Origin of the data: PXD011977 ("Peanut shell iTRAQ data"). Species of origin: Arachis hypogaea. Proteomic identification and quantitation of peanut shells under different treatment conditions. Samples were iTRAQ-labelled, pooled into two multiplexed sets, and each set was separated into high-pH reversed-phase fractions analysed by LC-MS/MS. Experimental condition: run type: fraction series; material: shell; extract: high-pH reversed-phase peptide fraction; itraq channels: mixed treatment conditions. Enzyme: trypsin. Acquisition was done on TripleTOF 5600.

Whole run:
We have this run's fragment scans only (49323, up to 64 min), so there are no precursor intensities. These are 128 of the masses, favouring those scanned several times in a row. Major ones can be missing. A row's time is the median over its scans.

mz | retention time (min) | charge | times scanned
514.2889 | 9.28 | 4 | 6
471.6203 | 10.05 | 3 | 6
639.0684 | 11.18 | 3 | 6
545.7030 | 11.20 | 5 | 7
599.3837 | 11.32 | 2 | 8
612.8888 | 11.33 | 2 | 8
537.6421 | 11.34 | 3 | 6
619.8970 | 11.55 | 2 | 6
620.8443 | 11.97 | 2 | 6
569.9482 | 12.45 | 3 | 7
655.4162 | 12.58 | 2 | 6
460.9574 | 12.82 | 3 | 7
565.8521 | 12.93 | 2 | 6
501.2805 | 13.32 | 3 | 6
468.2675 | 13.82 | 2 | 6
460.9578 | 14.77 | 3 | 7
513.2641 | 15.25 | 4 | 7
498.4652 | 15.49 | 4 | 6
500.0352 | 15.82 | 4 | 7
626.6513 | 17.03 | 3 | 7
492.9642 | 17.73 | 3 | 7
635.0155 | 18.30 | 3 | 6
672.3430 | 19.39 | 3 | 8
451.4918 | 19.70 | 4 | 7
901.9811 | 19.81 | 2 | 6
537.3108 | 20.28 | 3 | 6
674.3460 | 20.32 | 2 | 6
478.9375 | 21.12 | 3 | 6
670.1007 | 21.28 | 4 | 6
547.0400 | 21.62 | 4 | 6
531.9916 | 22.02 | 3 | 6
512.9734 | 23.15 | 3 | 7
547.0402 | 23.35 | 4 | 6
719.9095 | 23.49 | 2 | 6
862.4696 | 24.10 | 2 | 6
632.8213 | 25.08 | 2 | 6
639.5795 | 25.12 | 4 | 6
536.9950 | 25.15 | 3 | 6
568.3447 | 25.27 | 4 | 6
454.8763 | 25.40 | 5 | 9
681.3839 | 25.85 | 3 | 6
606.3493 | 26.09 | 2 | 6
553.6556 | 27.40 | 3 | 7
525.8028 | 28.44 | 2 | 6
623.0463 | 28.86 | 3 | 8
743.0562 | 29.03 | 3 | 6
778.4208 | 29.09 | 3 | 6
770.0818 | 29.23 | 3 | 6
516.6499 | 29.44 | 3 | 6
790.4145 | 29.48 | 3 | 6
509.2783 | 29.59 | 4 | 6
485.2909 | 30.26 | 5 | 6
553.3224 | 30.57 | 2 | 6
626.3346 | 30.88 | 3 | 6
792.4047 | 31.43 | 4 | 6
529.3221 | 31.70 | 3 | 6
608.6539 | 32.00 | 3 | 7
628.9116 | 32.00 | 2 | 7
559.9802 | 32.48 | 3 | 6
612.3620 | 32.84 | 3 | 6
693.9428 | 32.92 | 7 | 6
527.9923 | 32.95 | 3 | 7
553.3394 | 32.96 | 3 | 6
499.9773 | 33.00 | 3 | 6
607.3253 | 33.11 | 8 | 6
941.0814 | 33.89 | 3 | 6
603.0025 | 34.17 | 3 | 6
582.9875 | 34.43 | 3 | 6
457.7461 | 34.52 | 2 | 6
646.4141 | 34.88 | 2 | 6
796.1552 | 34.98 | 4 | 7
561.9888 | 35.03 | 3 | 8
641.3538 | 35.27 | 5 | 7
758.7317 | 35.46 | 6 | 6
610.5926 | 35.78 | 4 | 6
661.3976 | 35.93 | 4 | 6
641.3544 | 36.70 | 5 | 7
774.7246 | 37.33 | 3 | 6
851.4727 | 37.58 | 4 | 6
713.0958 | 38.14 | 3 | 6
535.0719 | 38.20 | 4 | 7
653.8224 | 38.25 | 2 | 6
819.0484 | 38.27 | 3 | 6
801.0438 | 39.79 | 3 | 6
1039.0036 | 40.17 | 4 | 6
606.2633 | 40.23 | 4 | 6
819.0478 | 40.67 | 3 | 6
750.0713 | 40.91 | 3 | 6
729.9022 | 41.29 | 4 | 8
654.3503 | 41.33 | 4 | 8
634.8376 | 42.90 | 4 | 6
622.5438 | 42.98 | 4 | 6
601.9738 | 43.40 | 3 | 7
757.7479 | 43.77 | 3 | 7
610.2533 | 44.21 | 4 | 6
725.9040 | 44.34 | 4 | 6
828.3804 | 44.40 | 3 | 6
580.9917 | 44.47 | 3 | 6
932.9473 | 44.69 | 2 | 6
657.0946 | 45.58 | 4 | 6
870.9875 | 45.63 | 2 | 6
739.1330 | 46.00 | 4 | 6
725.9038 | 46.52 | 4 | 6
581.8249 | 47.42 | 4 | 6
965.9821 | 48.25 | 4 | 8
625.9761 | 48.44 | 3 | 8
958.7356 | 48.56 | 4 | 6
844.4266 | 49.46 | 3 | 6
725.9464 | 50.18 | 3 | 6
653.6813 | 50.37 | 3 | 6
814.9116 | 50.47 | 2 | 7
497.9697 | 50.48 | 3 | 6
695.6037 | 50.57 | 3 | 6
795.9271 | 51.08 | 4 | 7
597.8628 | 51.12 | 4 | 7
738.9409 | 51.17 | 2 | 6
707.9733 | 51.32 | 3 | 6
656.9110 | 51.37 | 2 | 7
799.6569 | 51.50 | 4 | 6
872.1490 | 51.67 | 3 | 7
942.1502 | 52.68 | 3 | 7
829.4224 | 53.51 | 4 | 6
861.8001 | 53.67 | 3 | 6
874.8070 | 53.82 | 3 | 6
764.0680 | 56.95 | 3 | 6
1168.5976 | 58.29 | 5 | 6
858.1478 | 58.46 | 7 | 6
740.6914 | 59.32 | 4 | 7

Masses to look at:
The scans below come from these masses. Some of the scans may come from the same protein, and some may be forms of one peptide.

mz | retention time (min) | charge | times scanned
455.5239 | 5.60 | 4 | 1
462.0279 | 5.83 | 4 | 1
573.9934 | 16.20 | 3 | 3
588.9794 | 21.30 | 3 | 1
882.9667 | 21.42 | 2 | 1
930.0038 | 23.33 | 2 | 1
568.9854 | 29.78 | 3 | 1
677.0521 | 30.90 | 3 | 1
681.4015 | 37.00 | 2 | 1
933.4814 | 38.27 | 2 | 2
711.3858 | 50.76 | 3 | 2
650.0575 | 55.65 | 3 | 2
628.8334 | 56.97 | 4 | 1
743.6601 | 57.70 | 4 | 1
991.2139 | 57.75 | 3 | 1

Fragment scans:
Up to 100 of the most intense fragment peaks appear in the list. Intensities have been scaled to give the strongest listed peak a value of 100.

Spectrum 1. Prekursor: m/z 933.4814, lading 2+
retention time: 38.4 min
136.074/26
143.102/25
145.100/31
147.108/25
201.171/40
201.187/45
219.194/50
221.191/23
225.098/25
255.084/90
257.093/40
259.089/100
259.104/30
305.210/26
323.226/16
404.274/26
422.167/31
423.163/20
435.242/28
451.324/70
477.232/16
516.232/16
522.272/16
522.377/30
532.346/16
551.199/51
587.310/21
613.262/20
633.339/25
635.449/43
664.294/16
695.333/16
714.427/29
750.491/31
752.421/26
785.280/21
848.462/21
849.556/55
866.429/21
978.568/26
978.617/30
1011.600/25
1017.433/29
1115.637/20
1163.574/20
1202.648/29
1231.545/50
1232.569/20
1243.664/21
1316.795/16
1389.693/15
Ion assignments: no assignments
Candidates: no peptide assigned

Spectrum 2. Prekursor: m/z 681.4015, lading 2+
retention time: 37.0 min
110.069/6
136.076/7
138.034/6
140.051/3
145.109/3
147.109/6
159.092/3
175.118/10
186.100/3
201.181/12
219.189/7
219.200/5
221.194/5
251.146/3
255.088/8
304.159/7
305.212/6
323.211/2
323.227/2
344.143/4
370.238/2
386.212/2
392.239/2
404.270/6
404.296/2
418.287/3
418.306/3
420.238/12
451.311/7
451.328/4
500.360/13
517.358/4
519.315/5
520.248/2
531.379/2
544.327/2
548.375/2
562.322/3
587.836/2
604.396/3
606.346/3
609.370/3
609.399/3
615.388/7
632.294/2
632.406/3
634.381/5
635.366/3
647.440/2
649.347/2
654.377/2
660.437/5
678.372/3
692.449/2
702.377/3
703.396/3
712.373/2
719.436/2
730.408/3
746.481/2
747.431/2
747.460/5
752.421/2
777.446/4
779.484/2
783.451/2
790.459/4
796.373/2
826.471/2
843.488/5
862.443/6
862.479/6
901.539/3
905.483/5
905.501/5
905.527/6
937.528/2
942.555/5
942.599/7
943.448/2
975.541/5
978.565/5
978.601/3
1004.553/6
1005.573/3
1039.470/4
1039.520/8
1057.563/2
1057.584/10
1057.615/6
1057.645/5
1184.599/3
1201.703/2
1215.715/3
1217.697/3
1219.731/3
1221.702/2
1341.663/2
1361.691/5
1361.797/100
Ion assignments: 175.118: y1 | 500.360: y4 | 615.388: y5 | 730.408: y6 | 843.488: y7 | 942.555: y8 | 420.238: b1 | 519.315: b2 | 747.431: b4 | 862.443: b5 | 975.541: b6 | 370.238: y3-NH3 | 826.471: y7-NH3 | 392.239: a1 | 604.396: a3 | 1361.797: prec | 305.212: cleaved tag
Candidates:
#1 [+304.2054]-DVLDDIIVR [confident]
From: a variant or close relative of NADH:ubiquinone reductase (non-electrogenic) (Ahy_B03g066936, A0A445A5B6)

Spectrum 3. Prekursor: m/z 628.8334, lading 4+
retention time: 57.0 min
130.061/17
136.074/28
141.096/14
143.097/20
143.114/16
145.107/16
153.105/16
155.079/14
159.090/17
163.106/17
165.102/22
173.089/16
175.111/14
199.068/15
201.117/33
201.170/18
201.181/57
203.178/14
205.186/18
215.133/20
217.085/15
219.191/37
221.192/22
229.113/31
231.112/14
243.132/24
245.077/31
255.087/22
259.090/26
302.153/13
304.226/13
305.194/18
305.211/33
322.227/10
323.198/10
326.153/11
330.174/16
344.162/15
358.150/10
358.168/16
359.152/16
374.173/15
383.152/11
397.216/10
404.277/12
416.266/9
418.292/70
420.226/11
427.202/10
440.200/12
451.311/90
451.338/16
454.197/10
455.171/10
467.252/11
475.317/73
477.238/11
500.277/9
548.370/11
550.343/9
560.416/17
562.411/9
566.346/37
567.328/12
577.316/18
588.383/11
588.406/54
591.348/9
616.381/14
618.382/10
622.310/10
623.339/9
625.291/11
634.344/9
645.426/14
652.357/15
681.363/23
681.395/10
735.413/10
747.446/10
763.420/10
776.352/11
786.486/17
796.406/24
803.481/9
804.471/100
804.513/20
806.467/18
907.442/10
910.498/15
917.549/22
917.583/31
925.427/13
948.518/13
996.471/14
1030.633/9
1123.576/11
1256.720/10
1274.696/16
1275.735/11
Ion assignments: 451.311: y1 | 566.346: y2 | 681.363: y3 | 796.406: y4 | 925.427: y5 | 996.471: y6 | 418.292: b1 | 475.317: b2 | 588.406: b3 | 804.471: b5 | 917.549: b6 | 1030.633: b7 | 1274.696: b9 | 907.442: y5-H2O | 1256.720: b9-H2O | 560.416: a3 | 305.211: cleaved tag
Candidates:
#1 [+304.2054]-LGLTDLLEDLEAEDDDK[+304.2054] [confident]
From: Tyrosinase copper-binding domain-containing protein (Ahy_B10g101019, A0A444WYK0)

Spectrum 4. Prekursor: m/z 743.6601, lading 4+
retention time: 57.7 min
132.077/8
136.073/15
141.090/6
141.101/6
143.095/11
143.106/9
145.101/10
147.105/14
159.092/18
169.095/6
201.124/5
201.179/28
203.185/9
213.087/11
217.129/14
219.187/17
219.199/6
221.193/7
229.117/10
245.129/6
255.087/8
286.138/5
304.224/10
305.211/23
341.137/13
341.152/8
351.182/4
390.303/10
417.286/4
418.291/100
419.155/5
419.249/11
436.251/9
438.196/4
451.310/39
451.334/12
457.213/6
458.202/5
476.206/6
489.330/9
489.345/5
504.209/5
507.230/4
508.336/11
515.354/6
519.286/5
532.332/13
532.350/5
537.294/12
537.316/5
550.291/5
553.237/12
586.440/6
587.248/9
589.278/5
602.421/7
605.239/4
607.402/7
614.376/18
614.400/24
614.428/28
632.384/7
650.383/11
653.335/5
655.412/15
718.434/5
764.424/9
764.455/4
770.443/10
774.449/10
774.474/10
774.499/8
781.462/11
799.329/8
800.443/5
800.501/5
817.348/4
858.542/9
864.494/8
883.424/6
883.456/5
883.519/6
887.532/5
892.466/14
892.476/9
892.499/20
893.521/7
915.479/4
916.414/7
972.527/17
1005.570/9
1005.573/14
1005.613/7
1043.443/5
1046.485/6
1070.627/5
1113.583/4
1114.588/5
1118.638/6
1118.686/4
Ion assignments: 451.310: y1 | 614.376: y2 | 915.479: y4 | 972.527: y5 | 418.291: b1 | 515.354: b2 | 614.428: b3 | 858.542: b5 | 1070.627: b7 | 390.303: a1 | 286.138: internal-IGD | 438.196: internal-PDPAG | 504.209: internal-PAGDY | 653.335: internal-PVPFPD | 136.073: immonium Y | 159.092: immonium W | 305.211: cleaved tag
Candidates:
#1 [+304.2054]-IPVPFPDPAGDYTVLIGDWYK[+304.2054] [fairly confident]
From: L-ascorbate oxidase (Ahy_A06g026167, A0A445CJK2)

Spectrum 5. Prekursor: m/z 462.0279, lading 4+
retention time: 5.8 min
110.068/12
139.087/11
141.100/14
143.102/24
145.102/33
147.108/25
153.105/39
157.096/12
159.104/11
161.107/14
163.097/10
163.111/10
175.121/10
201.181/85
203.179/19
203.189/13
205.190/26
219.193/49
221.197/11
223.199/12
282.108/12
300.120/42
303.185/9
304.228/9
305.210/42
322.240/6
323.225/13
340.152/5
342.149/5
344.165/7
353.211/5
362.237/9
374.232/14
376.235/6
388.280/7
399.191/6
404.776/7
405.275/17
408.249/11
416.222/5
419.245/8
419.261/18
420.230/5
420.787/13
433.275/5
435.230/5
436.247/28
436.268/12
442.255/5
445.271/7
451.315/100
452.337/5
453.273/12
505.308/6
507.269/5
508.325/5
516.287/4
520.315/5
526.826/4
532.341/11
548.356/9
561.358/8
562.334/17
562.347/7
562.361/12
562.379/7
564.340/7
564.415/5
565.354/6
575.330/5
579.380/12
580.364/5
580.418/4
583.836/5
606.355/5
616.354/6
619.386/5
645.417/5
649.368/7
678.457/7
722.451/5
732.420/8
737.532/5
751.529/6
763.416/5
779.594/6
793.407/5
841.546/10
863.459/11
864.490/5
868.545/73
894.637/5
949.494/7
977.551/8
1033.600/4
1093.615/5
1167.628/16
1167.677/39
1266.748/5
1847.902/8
Ion assignments: 451.315: y1 | 579.380: y2 | 678.457: y3 | 977.551: y6 | 436.247: b1 | 868.545: b2 | 526.826: b4 2+ | 1167.677: b5 | 1266.748: b6 | 562.347: y2-NH3 | 575.330: b5-H2O 2+ | 282.108: internal-PSD-H2O | 300.120: internal-PSD | 399.191: internal-PSDV | 732.420: internal-K[+304.2054]PSD
Candidates:
#1 [+304.2054]-MK[+304.2054]PSDVQK[+304.2054] [confident]
From: Uncharacterized protein (Ahy_A08g037763, A0A445BRQ3)

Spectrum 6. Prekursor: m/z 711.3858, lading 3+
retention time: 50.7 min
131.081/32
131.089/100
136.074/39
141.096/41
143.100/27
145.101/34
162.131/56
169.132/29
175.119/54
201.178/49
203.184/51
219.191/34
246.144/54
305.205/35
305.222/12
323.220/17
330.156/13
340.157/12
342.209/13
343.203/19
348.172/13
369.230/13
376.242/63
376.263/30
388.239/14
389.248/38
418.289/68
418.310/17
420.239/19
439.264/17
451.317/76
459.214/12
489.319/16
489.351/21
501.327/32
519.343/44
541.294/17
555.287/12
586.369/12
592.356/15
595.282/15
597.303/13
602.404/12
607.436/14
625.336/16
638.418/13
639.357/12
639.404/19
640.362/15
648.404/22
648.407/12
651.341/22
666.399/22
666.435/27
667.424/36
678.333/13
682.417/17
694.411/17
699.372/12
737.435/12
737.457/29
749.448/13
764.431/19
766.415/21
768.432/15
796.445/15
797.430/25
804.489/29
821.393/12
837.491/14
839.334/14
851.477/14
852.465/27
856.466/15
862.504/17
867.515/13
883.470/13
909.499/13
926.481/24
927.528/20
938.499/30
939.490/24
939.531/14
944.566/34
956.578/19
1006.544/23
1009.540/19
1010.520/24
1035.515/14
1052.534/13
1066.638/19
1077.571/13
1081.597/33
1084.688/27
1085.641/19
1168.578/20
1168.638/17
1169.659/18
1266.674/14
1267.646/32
Ion assignments: 175.119: y1 | 389.248: y3 | 651.341: y5 | 764.431: y6 | 851.477: y7 | 938.499: y8 | 1009.540: y9 | 418.289: b1 | 519.343: b2 | 666.399: b3 | 737.457: b4 | 501.327: b2-H2O | 648.404: b3-H2O | 638.418: a3
Candidates:
#1 [+304.2054]-LTFAQN[+0.9840]AAASSIFDTLR as its M+1 isotope [tentative]
#2 [+304.2054]-LTFAQNAAASSIFDTLR as its M+2 isotope [doubtful]
#3 [+304.2054]-LTFAQ[+0.9840]NAAASSIFDTLR as its M+1 isotope [doubtful]
From: Protein VACUOLELESS1 (Ahy_B10g101447, A0A444WZQ0)

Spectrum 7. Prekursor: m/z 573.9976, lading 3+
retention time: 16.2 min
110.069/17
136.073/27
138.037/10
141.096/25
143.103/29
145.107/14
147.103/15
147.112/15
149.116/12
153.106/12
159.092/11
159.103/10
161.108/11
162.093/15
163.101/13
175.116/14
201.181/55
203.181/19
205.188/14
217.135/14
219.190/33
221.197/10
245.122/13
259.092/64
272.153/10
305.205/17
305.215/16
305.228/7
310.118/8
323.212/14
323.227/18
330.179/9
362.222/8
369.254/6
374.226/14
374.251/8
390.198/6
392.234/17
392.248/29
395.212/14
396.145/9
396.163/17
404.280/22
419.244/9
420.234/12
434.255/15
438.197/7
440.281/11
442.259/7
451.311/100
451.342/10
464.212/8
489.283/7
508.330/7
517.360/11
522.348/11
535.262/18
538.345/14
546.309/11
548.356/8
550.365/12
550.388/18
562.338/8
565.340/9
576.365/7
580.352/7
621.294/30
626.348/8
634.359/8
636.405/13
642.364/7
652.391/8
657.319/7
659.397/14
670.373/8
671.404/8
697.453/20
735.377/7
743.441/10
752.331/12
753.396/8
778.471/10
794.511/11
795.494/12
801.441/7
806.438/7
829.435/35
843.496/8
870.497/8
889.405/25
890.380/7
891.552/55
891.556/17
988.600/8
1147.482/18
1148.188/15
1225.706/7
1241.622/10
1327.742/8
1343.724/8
Ion assignments: 451.311: y1 | 550.388: y2 | 697.453: y3 | 794.511: y4 | 891.556: y5 | 392.248: b1 | 546.309: b3 | 829.435: b6 | 801.441: a6
Candidates:
#1 [+304.2054]-SPGPGEPPFVK[+304.2054] [confident]
From: Biotin carboxyl carrier protein of acetyl-CoA carboxylase (Ahy_B04g073659, A0A444ZQZ4)

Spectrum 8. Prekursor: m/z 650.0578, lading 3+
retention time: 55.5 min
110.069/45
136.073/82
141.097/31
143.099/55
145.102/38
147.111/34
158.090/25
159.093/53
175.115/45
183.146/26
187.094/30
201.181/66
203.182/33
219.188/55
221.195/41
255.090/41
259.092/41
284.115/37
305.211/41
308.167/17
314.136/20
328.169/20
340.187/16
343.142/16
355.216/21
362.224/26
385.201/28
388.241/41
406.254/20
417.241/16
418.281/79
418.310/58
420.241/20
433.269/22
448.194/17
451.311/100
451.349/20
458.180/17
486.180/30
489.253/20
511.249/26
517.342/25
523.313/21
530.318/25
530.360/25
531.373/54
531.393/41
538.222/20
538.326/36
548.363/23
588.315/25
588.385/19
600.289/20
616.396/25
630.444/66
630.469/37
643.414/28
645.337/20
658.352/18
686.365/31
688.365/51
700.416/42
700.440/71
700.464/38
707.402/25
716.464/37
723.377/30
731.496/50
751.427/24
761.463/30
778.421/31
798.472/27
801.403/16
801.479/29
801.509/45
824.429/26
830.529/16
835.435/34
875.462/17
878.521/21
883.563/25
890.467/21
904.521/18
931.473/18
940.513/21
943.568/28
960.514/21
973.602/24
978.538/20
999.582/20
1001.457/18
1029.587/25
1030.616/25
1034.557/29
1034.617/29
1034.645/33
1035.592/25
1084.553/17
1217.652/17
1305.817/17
Ion assignments: 175.115: y1 | 417.241: y3 | 530.318: y4 | 643.414: y5 | 700.440: y6 | 801.479: y7 | 1029.587: y9 | 1217.652: y11 | 531.373: b2 | 630.444: b3 | 731.496: b4 | 1034.617: b7 | 158.090: y1-NH3 | 305.211: cleaved tag
Candidates:
#1 [+304.2054]-LLVTTSDLTGIIIER [fairly confident]
From: Protein VACUOLELESS1 (Ahy_B10g101447, A0A444WZQ0)

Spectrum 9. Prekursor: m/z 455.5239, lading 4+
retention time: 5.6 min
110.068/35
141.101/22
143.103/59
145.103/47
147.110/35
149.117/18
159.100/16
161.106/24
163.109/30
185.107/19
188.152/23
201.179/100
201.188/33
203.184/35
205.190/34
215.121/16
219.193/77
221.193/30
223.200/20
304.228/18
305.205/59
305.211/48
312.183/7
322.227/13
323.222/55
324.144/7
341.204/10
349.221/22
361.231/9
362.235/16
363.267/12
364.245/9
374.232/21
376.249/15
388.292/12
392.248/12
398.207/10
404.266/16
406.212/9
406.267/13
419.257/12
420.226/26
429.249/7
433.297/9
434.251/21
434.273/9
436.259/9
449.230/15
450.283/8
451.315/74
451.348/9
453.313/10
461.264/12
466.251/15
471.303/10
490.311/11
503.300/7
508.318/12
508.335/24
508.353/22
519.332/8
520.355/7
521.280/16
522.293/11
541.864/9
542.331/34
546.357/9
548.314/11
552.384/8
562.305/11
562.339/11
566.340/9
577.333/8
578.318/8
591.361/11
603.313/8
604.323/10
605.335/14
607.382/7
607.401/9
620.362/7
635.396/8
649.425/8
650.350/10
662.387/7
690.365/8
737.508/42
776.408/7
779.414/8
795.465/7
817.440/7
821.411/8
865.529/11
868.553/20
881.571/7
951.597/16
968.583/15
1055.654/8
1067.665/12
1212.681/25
Ion assignments: 451.315: y1 | 508.335: y2 | 607.401: y3 | 737.508: b1 | 868.553: b2 | 542.331: b4 2+ | 1212.681: b5 | 951.597: b3-H2O | 305.211: cleaved tag
Candidates:
#1 [+304.2054]-K[+304.2054]MTNEVGK[+304.2054] [fairly confident]
From: Amidohydrolase-related domain-containing protein (Ahy_A04g017234, A0A445DAH0)

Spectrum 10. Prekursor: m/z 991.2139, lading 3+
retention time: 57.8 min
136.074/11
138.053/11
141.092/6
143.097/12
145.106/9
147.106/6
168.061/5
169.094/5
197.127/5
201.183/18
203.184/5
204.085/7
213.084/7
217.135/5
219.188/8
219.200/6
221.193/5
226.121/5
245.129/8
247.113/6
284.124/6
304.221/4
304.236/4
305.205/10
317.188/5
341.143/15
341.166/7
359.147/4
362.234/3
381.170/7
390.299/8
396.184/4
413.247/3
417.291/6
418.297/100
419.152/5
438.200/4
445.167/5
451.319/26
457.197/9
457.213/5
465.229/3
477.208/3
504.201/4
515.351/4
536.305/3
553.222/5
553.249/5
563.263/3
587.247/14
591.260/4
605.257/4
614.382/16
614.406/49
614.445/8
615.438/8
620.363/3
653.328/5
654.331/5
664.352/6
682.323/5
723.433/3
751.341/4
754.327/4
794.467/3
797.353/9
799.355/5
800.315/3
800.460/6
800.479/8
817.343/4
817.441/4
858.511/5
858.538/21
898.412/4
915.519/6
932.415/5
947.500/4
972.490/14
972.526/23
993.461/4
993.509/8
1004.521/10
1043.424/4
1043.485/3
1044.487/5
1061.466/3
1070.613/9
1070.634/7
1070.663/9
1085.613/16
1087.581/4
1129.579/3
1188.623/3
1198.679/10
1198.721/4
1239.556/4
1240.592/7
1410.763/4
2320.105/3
The same neutral mass as scan 4, at another charge and at about the same time. Shared peaks include scan 4's b1, b2, b5, b7, y1 and y2.
Ion assignments: 451.319: y1 | 614.382: y2 | 800.460: y3 | 1198.679: y7 | 418.297: b1 | 515.351: b2 | 858.538: b5 | 1070.613: b7 | 1410.763: b11 | 390.299: a1 | 226.121: internal-PAG | 284.124: internal-DPA | 341.143: internal-DPAG | 438.200: internal-PDPAG | 553.222: internal-PDPAGD | 605.257: internal-PAGDYT | 653.328: internal-PVPFPD | 136.074: immonium Y
Candidates:
#1 [+304.2054]-IPVPFPDPAGDYTVLIGDWYK[+304.2054] [confident]
From: L-ascorbate oxidase (Ahy_A06g026167, A0A445CJK2)

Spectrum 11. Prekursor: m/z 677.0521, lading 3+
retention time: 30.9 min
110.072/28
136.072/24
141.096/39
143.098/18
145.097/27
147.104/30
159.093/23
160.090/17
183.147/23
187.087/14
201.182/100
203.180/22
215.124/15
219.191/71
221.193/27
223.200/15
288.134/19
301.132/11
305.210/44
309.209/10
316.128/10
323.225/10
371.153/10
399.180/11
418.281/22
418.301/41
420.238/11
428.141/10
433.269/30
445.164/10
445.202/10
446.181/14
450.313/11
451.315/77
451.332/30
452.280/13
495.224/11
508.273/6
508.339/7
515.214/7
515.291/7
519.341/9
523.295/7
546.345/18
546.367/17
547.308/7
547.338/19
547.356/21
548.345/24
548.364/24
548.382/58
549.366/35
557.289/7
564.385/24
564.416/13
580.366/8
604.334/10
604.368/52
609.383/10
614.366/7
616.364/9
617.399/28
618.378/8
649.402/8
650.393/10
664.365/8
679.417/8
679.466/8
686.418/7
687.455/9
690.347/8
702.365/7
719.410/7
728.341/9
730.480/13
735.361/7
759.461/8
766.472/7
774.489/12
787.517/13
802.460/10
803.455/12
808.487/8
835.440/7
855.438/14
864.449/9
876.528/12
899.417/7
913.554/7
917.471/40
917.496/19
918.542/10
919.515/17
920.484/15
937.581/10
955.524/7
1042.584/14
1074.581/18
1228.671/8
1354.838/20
Ion assignments: 451.315: y1 | 679.417: y3 | 808.487: y4 | 955.524: y5 | 433.269: b1 | 546.345: b2 | 617.399: b3 | 730.480: b4 | 305.210: cleaved tag
Candidates:
#1 [+304.2054]-QIAIGTGEFEDIK[+304.2054] [fairly confident]
From: NADPH:adrenodoxin oxidoreductase, mitochondrial (Ahy_A03g014414, A0A445DXL1)

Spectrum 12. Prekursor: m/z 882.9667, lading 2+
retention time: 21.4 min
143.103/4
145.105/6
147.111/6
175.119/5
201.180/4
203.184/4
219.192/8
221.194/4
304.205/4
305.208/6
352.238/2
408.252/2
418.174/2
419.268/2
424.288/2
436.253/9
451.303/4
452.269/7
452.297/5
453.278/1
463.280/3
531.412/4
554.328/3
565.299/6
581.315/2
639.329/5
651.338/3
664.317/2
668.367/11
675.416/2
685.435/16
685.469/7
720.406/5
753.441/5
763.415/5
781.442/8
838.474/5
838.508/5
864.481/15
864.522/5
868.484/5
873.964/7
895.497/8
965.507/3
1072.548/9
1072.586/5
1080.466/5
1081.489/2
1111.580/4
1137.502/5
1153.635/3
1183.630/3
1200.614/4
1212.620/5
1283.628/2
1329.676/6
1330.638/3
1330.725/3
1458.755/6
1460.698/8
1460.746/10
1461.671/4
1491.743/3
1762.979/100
Ion assignments: 175.119: y1 | 685.435: y6 | 1329.676: y13 | 436.253: b1 | 565.299: b2 | 1491.743: b12 | 873.964: prec-H2O 2+
Candidates:
#1 [+304.2054]-MEQGGSADGILQVR [confident]
From: Uncharacterized protein (Ahy_A08g037763, A0A445BRQ3)

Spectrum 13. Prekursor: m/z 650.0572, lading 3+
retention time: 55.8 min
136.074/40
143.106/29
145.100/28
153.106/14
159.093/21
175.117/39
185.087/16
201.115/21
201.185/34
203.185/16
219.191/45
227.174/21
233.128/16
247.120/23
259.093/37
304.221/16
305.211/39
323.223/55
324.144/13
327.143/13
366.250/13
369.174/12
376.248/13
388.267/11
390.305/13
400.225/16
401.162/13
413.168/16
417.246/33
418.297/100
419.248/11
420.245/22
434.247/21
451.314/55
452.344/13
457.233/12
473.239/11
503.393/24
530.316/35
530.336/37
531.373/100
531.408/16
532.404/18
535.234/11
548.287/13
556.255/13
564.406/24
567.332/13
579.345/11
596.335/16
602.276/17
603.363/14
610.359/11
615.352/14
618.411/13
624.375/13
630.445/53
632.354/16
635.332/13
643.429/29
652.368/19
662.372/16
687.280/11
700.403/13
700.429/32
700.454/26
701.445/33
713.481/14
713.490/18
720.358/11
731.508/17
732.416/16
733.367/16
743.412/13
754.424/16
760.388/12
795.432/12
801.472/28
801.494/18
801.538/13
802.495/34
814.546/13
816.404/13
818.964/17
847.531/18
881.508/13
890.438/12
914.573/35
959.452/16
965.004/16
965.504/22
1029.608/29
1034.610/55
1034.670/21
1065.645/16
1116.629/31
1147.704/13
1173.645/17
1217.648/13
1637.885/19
The same precursor as scan 8 and at about the same time. Shared peaks include that scan's b3, b4, b7, y1, y3, y6, y7 and y9.
Ion assignments: 175.117: y1 | 417.246: y3 | 530.336: y4 | 700.429: y6 | 801.472: y7 | 914.573: y8 | 1029.608: y9 | 1116.629: y10 | 418.297: b1 | 531.373: b2 | 630.445: b3 | 731.508: b4 | 1034.610: b7 | 1147.704: b8 | 400.225: y3-NH3 | 700.403: y13-H2O 2+ | 713.490: b4-H2O | 814.546: b5-H2O | 390.305: a1 | 503.393: a2 | 305.211: cleaved tag
Candidates:
#1 [+304.2054]-LLVTTSDLTGIIIER [confident]
From: Protein VACUOLELESS1 (Ahy_B10g101447, A0A444WZQ0)

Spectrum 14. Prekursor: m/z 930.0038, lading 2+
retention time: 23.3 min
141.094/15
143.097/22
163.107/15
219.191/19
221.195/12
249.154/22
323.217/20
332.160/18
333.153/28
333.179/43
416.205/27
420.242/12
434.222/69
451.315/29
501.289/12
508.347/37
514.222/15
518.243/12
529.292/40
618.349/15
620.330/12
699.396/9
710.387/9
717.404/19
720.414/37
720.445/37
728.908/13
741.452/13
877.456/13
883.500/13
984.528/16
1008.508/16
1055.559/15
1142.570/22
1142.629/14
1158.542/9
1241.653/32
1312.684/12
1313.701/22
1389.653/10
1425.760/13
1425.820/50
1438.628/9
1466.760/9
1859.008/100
Ion assignments: no assignments
Candidates: none found

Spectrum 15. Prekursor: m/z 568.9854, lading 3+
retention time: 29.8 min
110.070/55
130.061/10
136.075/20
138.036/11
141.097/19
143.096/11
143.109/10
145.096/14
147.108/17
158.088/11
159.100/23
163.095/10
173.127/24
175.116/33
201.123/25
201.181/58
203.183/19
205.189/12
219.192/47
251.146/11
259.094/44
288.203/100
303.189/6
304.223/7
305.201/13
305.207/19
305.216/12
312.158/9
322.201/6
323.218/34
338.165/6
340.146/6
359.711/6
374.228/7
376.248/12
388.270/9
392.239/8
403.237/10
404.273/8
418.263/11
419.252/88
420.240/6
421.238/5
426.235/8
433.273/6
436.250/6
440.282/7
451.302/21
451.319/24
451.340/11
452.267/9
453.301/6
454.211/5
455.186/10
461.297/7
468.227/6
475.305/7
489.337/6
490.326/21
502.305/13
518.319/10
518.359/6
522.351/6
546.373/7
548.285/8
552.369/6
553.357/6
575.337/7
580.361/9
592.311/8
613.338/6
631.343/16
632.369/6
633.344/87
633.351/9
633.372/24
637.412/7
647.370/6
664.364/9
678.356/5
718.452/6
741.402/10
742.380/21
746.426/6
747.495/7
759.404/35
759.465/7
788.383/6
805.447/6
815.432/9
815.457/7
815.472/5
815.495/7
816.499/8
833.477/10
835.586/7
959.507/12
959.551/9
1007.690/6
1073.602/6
Ion assignments: 175.116: y1 | 288.203: y2 | 403.237: y3 | 502.305: y4 | 631.343: y5 | 759.404: y6 | 959.507: y8 | 419.252: b1 | 518.319: b2 | 633.351: b3 | 746.426: b4 | 833.477: b5 | 613.338: y5-H2O | 741.402: y6-H2O | 742.380: y6-NH3 | 815.457: b5-H2O | 490.326: a2
Candidates:
#1 [+304.2054]-NVDISIQEVDLR [confident]
From: NADPH:adrenodoxin oxidoreductase, mitochondrial (Ahy_A03g014414, A0A445DXL1)

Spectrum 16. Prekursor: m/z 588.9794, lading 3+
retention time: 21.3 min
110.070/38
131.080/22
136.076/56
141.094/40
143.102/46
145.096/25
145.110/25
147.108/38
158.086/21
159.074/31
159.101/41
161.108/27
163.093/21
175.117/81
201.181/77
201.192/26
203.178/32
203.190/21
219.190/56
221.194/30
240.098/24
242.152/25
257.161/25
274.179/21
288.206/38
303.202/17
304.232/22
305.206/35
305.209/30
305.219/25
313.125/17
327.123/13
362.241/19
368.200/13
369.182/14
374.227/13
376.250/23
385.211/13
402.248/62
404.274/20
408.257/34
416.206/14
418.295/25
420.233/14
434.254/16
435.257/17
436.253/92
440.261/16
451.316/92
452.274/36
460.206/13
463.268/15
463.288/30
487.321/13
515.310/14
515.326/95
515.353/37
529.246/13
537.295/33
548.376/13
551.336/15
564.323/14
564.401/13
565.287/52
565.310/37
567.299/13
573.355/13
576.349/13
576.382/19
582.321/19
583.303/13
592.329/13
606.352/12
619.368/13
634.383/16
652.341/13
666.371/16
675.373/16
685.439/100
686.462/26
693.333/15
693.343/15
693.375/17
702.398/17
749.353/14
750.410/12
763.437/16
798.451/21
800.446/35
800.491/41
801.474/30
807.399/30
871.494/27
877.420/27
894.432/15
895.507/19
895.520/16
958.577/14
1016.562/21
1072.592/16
Same neutral mass as scan 12, in a different charge state and at about the same time. Shared peaks include scan 12's b1, b2, y1 and y6.
Ion assignments: 175.117: y1 | 402.248: y3 | 515.326: y4 | 685.439: y6 | 871.494: y8 | 1072.592: y11 | 436.253: b1 | 565.287: b2 | 693.343: b3 | 807.399: b5 | 894.432: b6 | 257.161: y2-NH3 | 877.420: b6-NH3 | 408.257: a1 | 537.295: a2 | 583.303: prec-NH3 3+
Candidates:
#1 [+304.2054]-MEQGGSADGILQVR [confident]
From: Uncharacterized protein (Ahy_A08g037763, A0A445BRQ3)

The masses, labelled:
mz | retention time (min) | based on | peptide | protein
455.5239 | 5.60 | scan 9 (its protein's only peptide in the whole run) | [+304.2054]-K[+304.2054]MTNEVGK[+304.2054] | Amidohydrolase-related domain-containing protein (A0A445DAH0) (rests on one peptide)
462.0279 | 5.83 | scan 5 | [+304.2054]-MK[+304.2054]PSDVQK[+304.2054] | Uncharacterized protein (A0A445BRQ3)
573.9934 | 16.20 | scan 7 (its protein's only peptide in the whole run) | [+304.2054]-SPGPGEPPFVK[+304.2054] | Biotin carboxyl carrier protein of acetyl-CoA carboxylase (A0A444ZQZ4) (rests on one peptide)
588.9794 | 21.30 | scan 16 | [+304.2054]-MEQGGSADGILQVR | Uncharacterized protein (A0A445BRQ3)
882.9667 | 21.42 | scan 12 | [+304.2054]-MEQGGSADGILQVR | Uncharacterized protein (A0A445BRQ3)
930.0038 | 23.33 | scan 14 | unknown | -
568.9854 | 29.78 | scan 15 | [+304.2054]-NVDISIQEVDLR | NADPH:adrenodoxin oxidoreductase, mitochondrial (A0A445DXL1)
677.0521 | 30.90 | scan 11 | [+304.2054]-QIAIGTGEFEDIK[+304.2054] | NADPH:adrenodoxin oxidoreductase, mitochondrial (A0A445DXL1)
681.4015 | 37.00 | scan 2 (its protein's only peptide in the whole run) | [+304.2054]-DVLDDIIVR | a variant or close relative of NADH:ubiquinone reductase (non-electrogenic) (A0A445A5B6) (rests on one peptide)
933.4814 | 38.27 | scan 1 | unknown | -
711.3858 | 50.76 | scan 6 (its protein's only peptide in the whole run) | [+304.2054]-LTFAQN[+0.9840]AAASSIFDTLR as its M+1 isotope (uncertain) | Protein VACUOLELESS1 (A0A444WZQ0) (rests on one peptide)
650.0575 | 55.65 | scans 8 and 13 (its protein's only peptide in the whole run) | [+304.2054]-LLVTTSDLTGIIIER | Protein VACUOLELESS1 (A0A444WZQ0) (rests on one peptide)
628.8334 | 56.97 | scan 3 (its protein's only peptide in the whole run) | [+304.2054]-LGLTDLLEDLEAEDDDK[+304.2054] | Tyrosinase copper-binding domain-containing protein (A0A444WYK0) (rests on one peptide)
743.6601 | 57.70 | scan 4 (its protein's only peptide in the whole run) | [+304.2054]-IPVPFPDPAGDYTVLIGDWYK[+304.2054] | L-ascorbate oxidase (A0A445CJK2) (rests on one peptide)
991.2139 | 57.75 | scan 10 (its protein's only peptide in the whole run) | [+304.2054]-IPVPFPDPAGDYTVLIGDWYK[+304.2054] | L-ascorbate oxidase (A0A445CJK2) (rests on one peptide)

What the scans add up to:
- Scans 5, 12 and 16: 2 peptides of Uncharacterized protein (Ahy_A08g037763, A0A445BRQ3). These scans cover residues 439-446 and 734-747 of its 1181 residues.
- Scans 6, 8 and 13: 2 peptides of Protein VACUOLELESS1 (Ahy_B10g101447, A0A444WZQ0). These scans cover residues 246-260 and 820-836 of its 845 residues.
- Scans 11 and 15: 2 peptides of NADPH:adrenodoxin oxidoreductase, mitochondrial (Ahy_A03g014414, A0A445DXL1). These scans cover residues 251-262 and 340-352 of its 546 residues.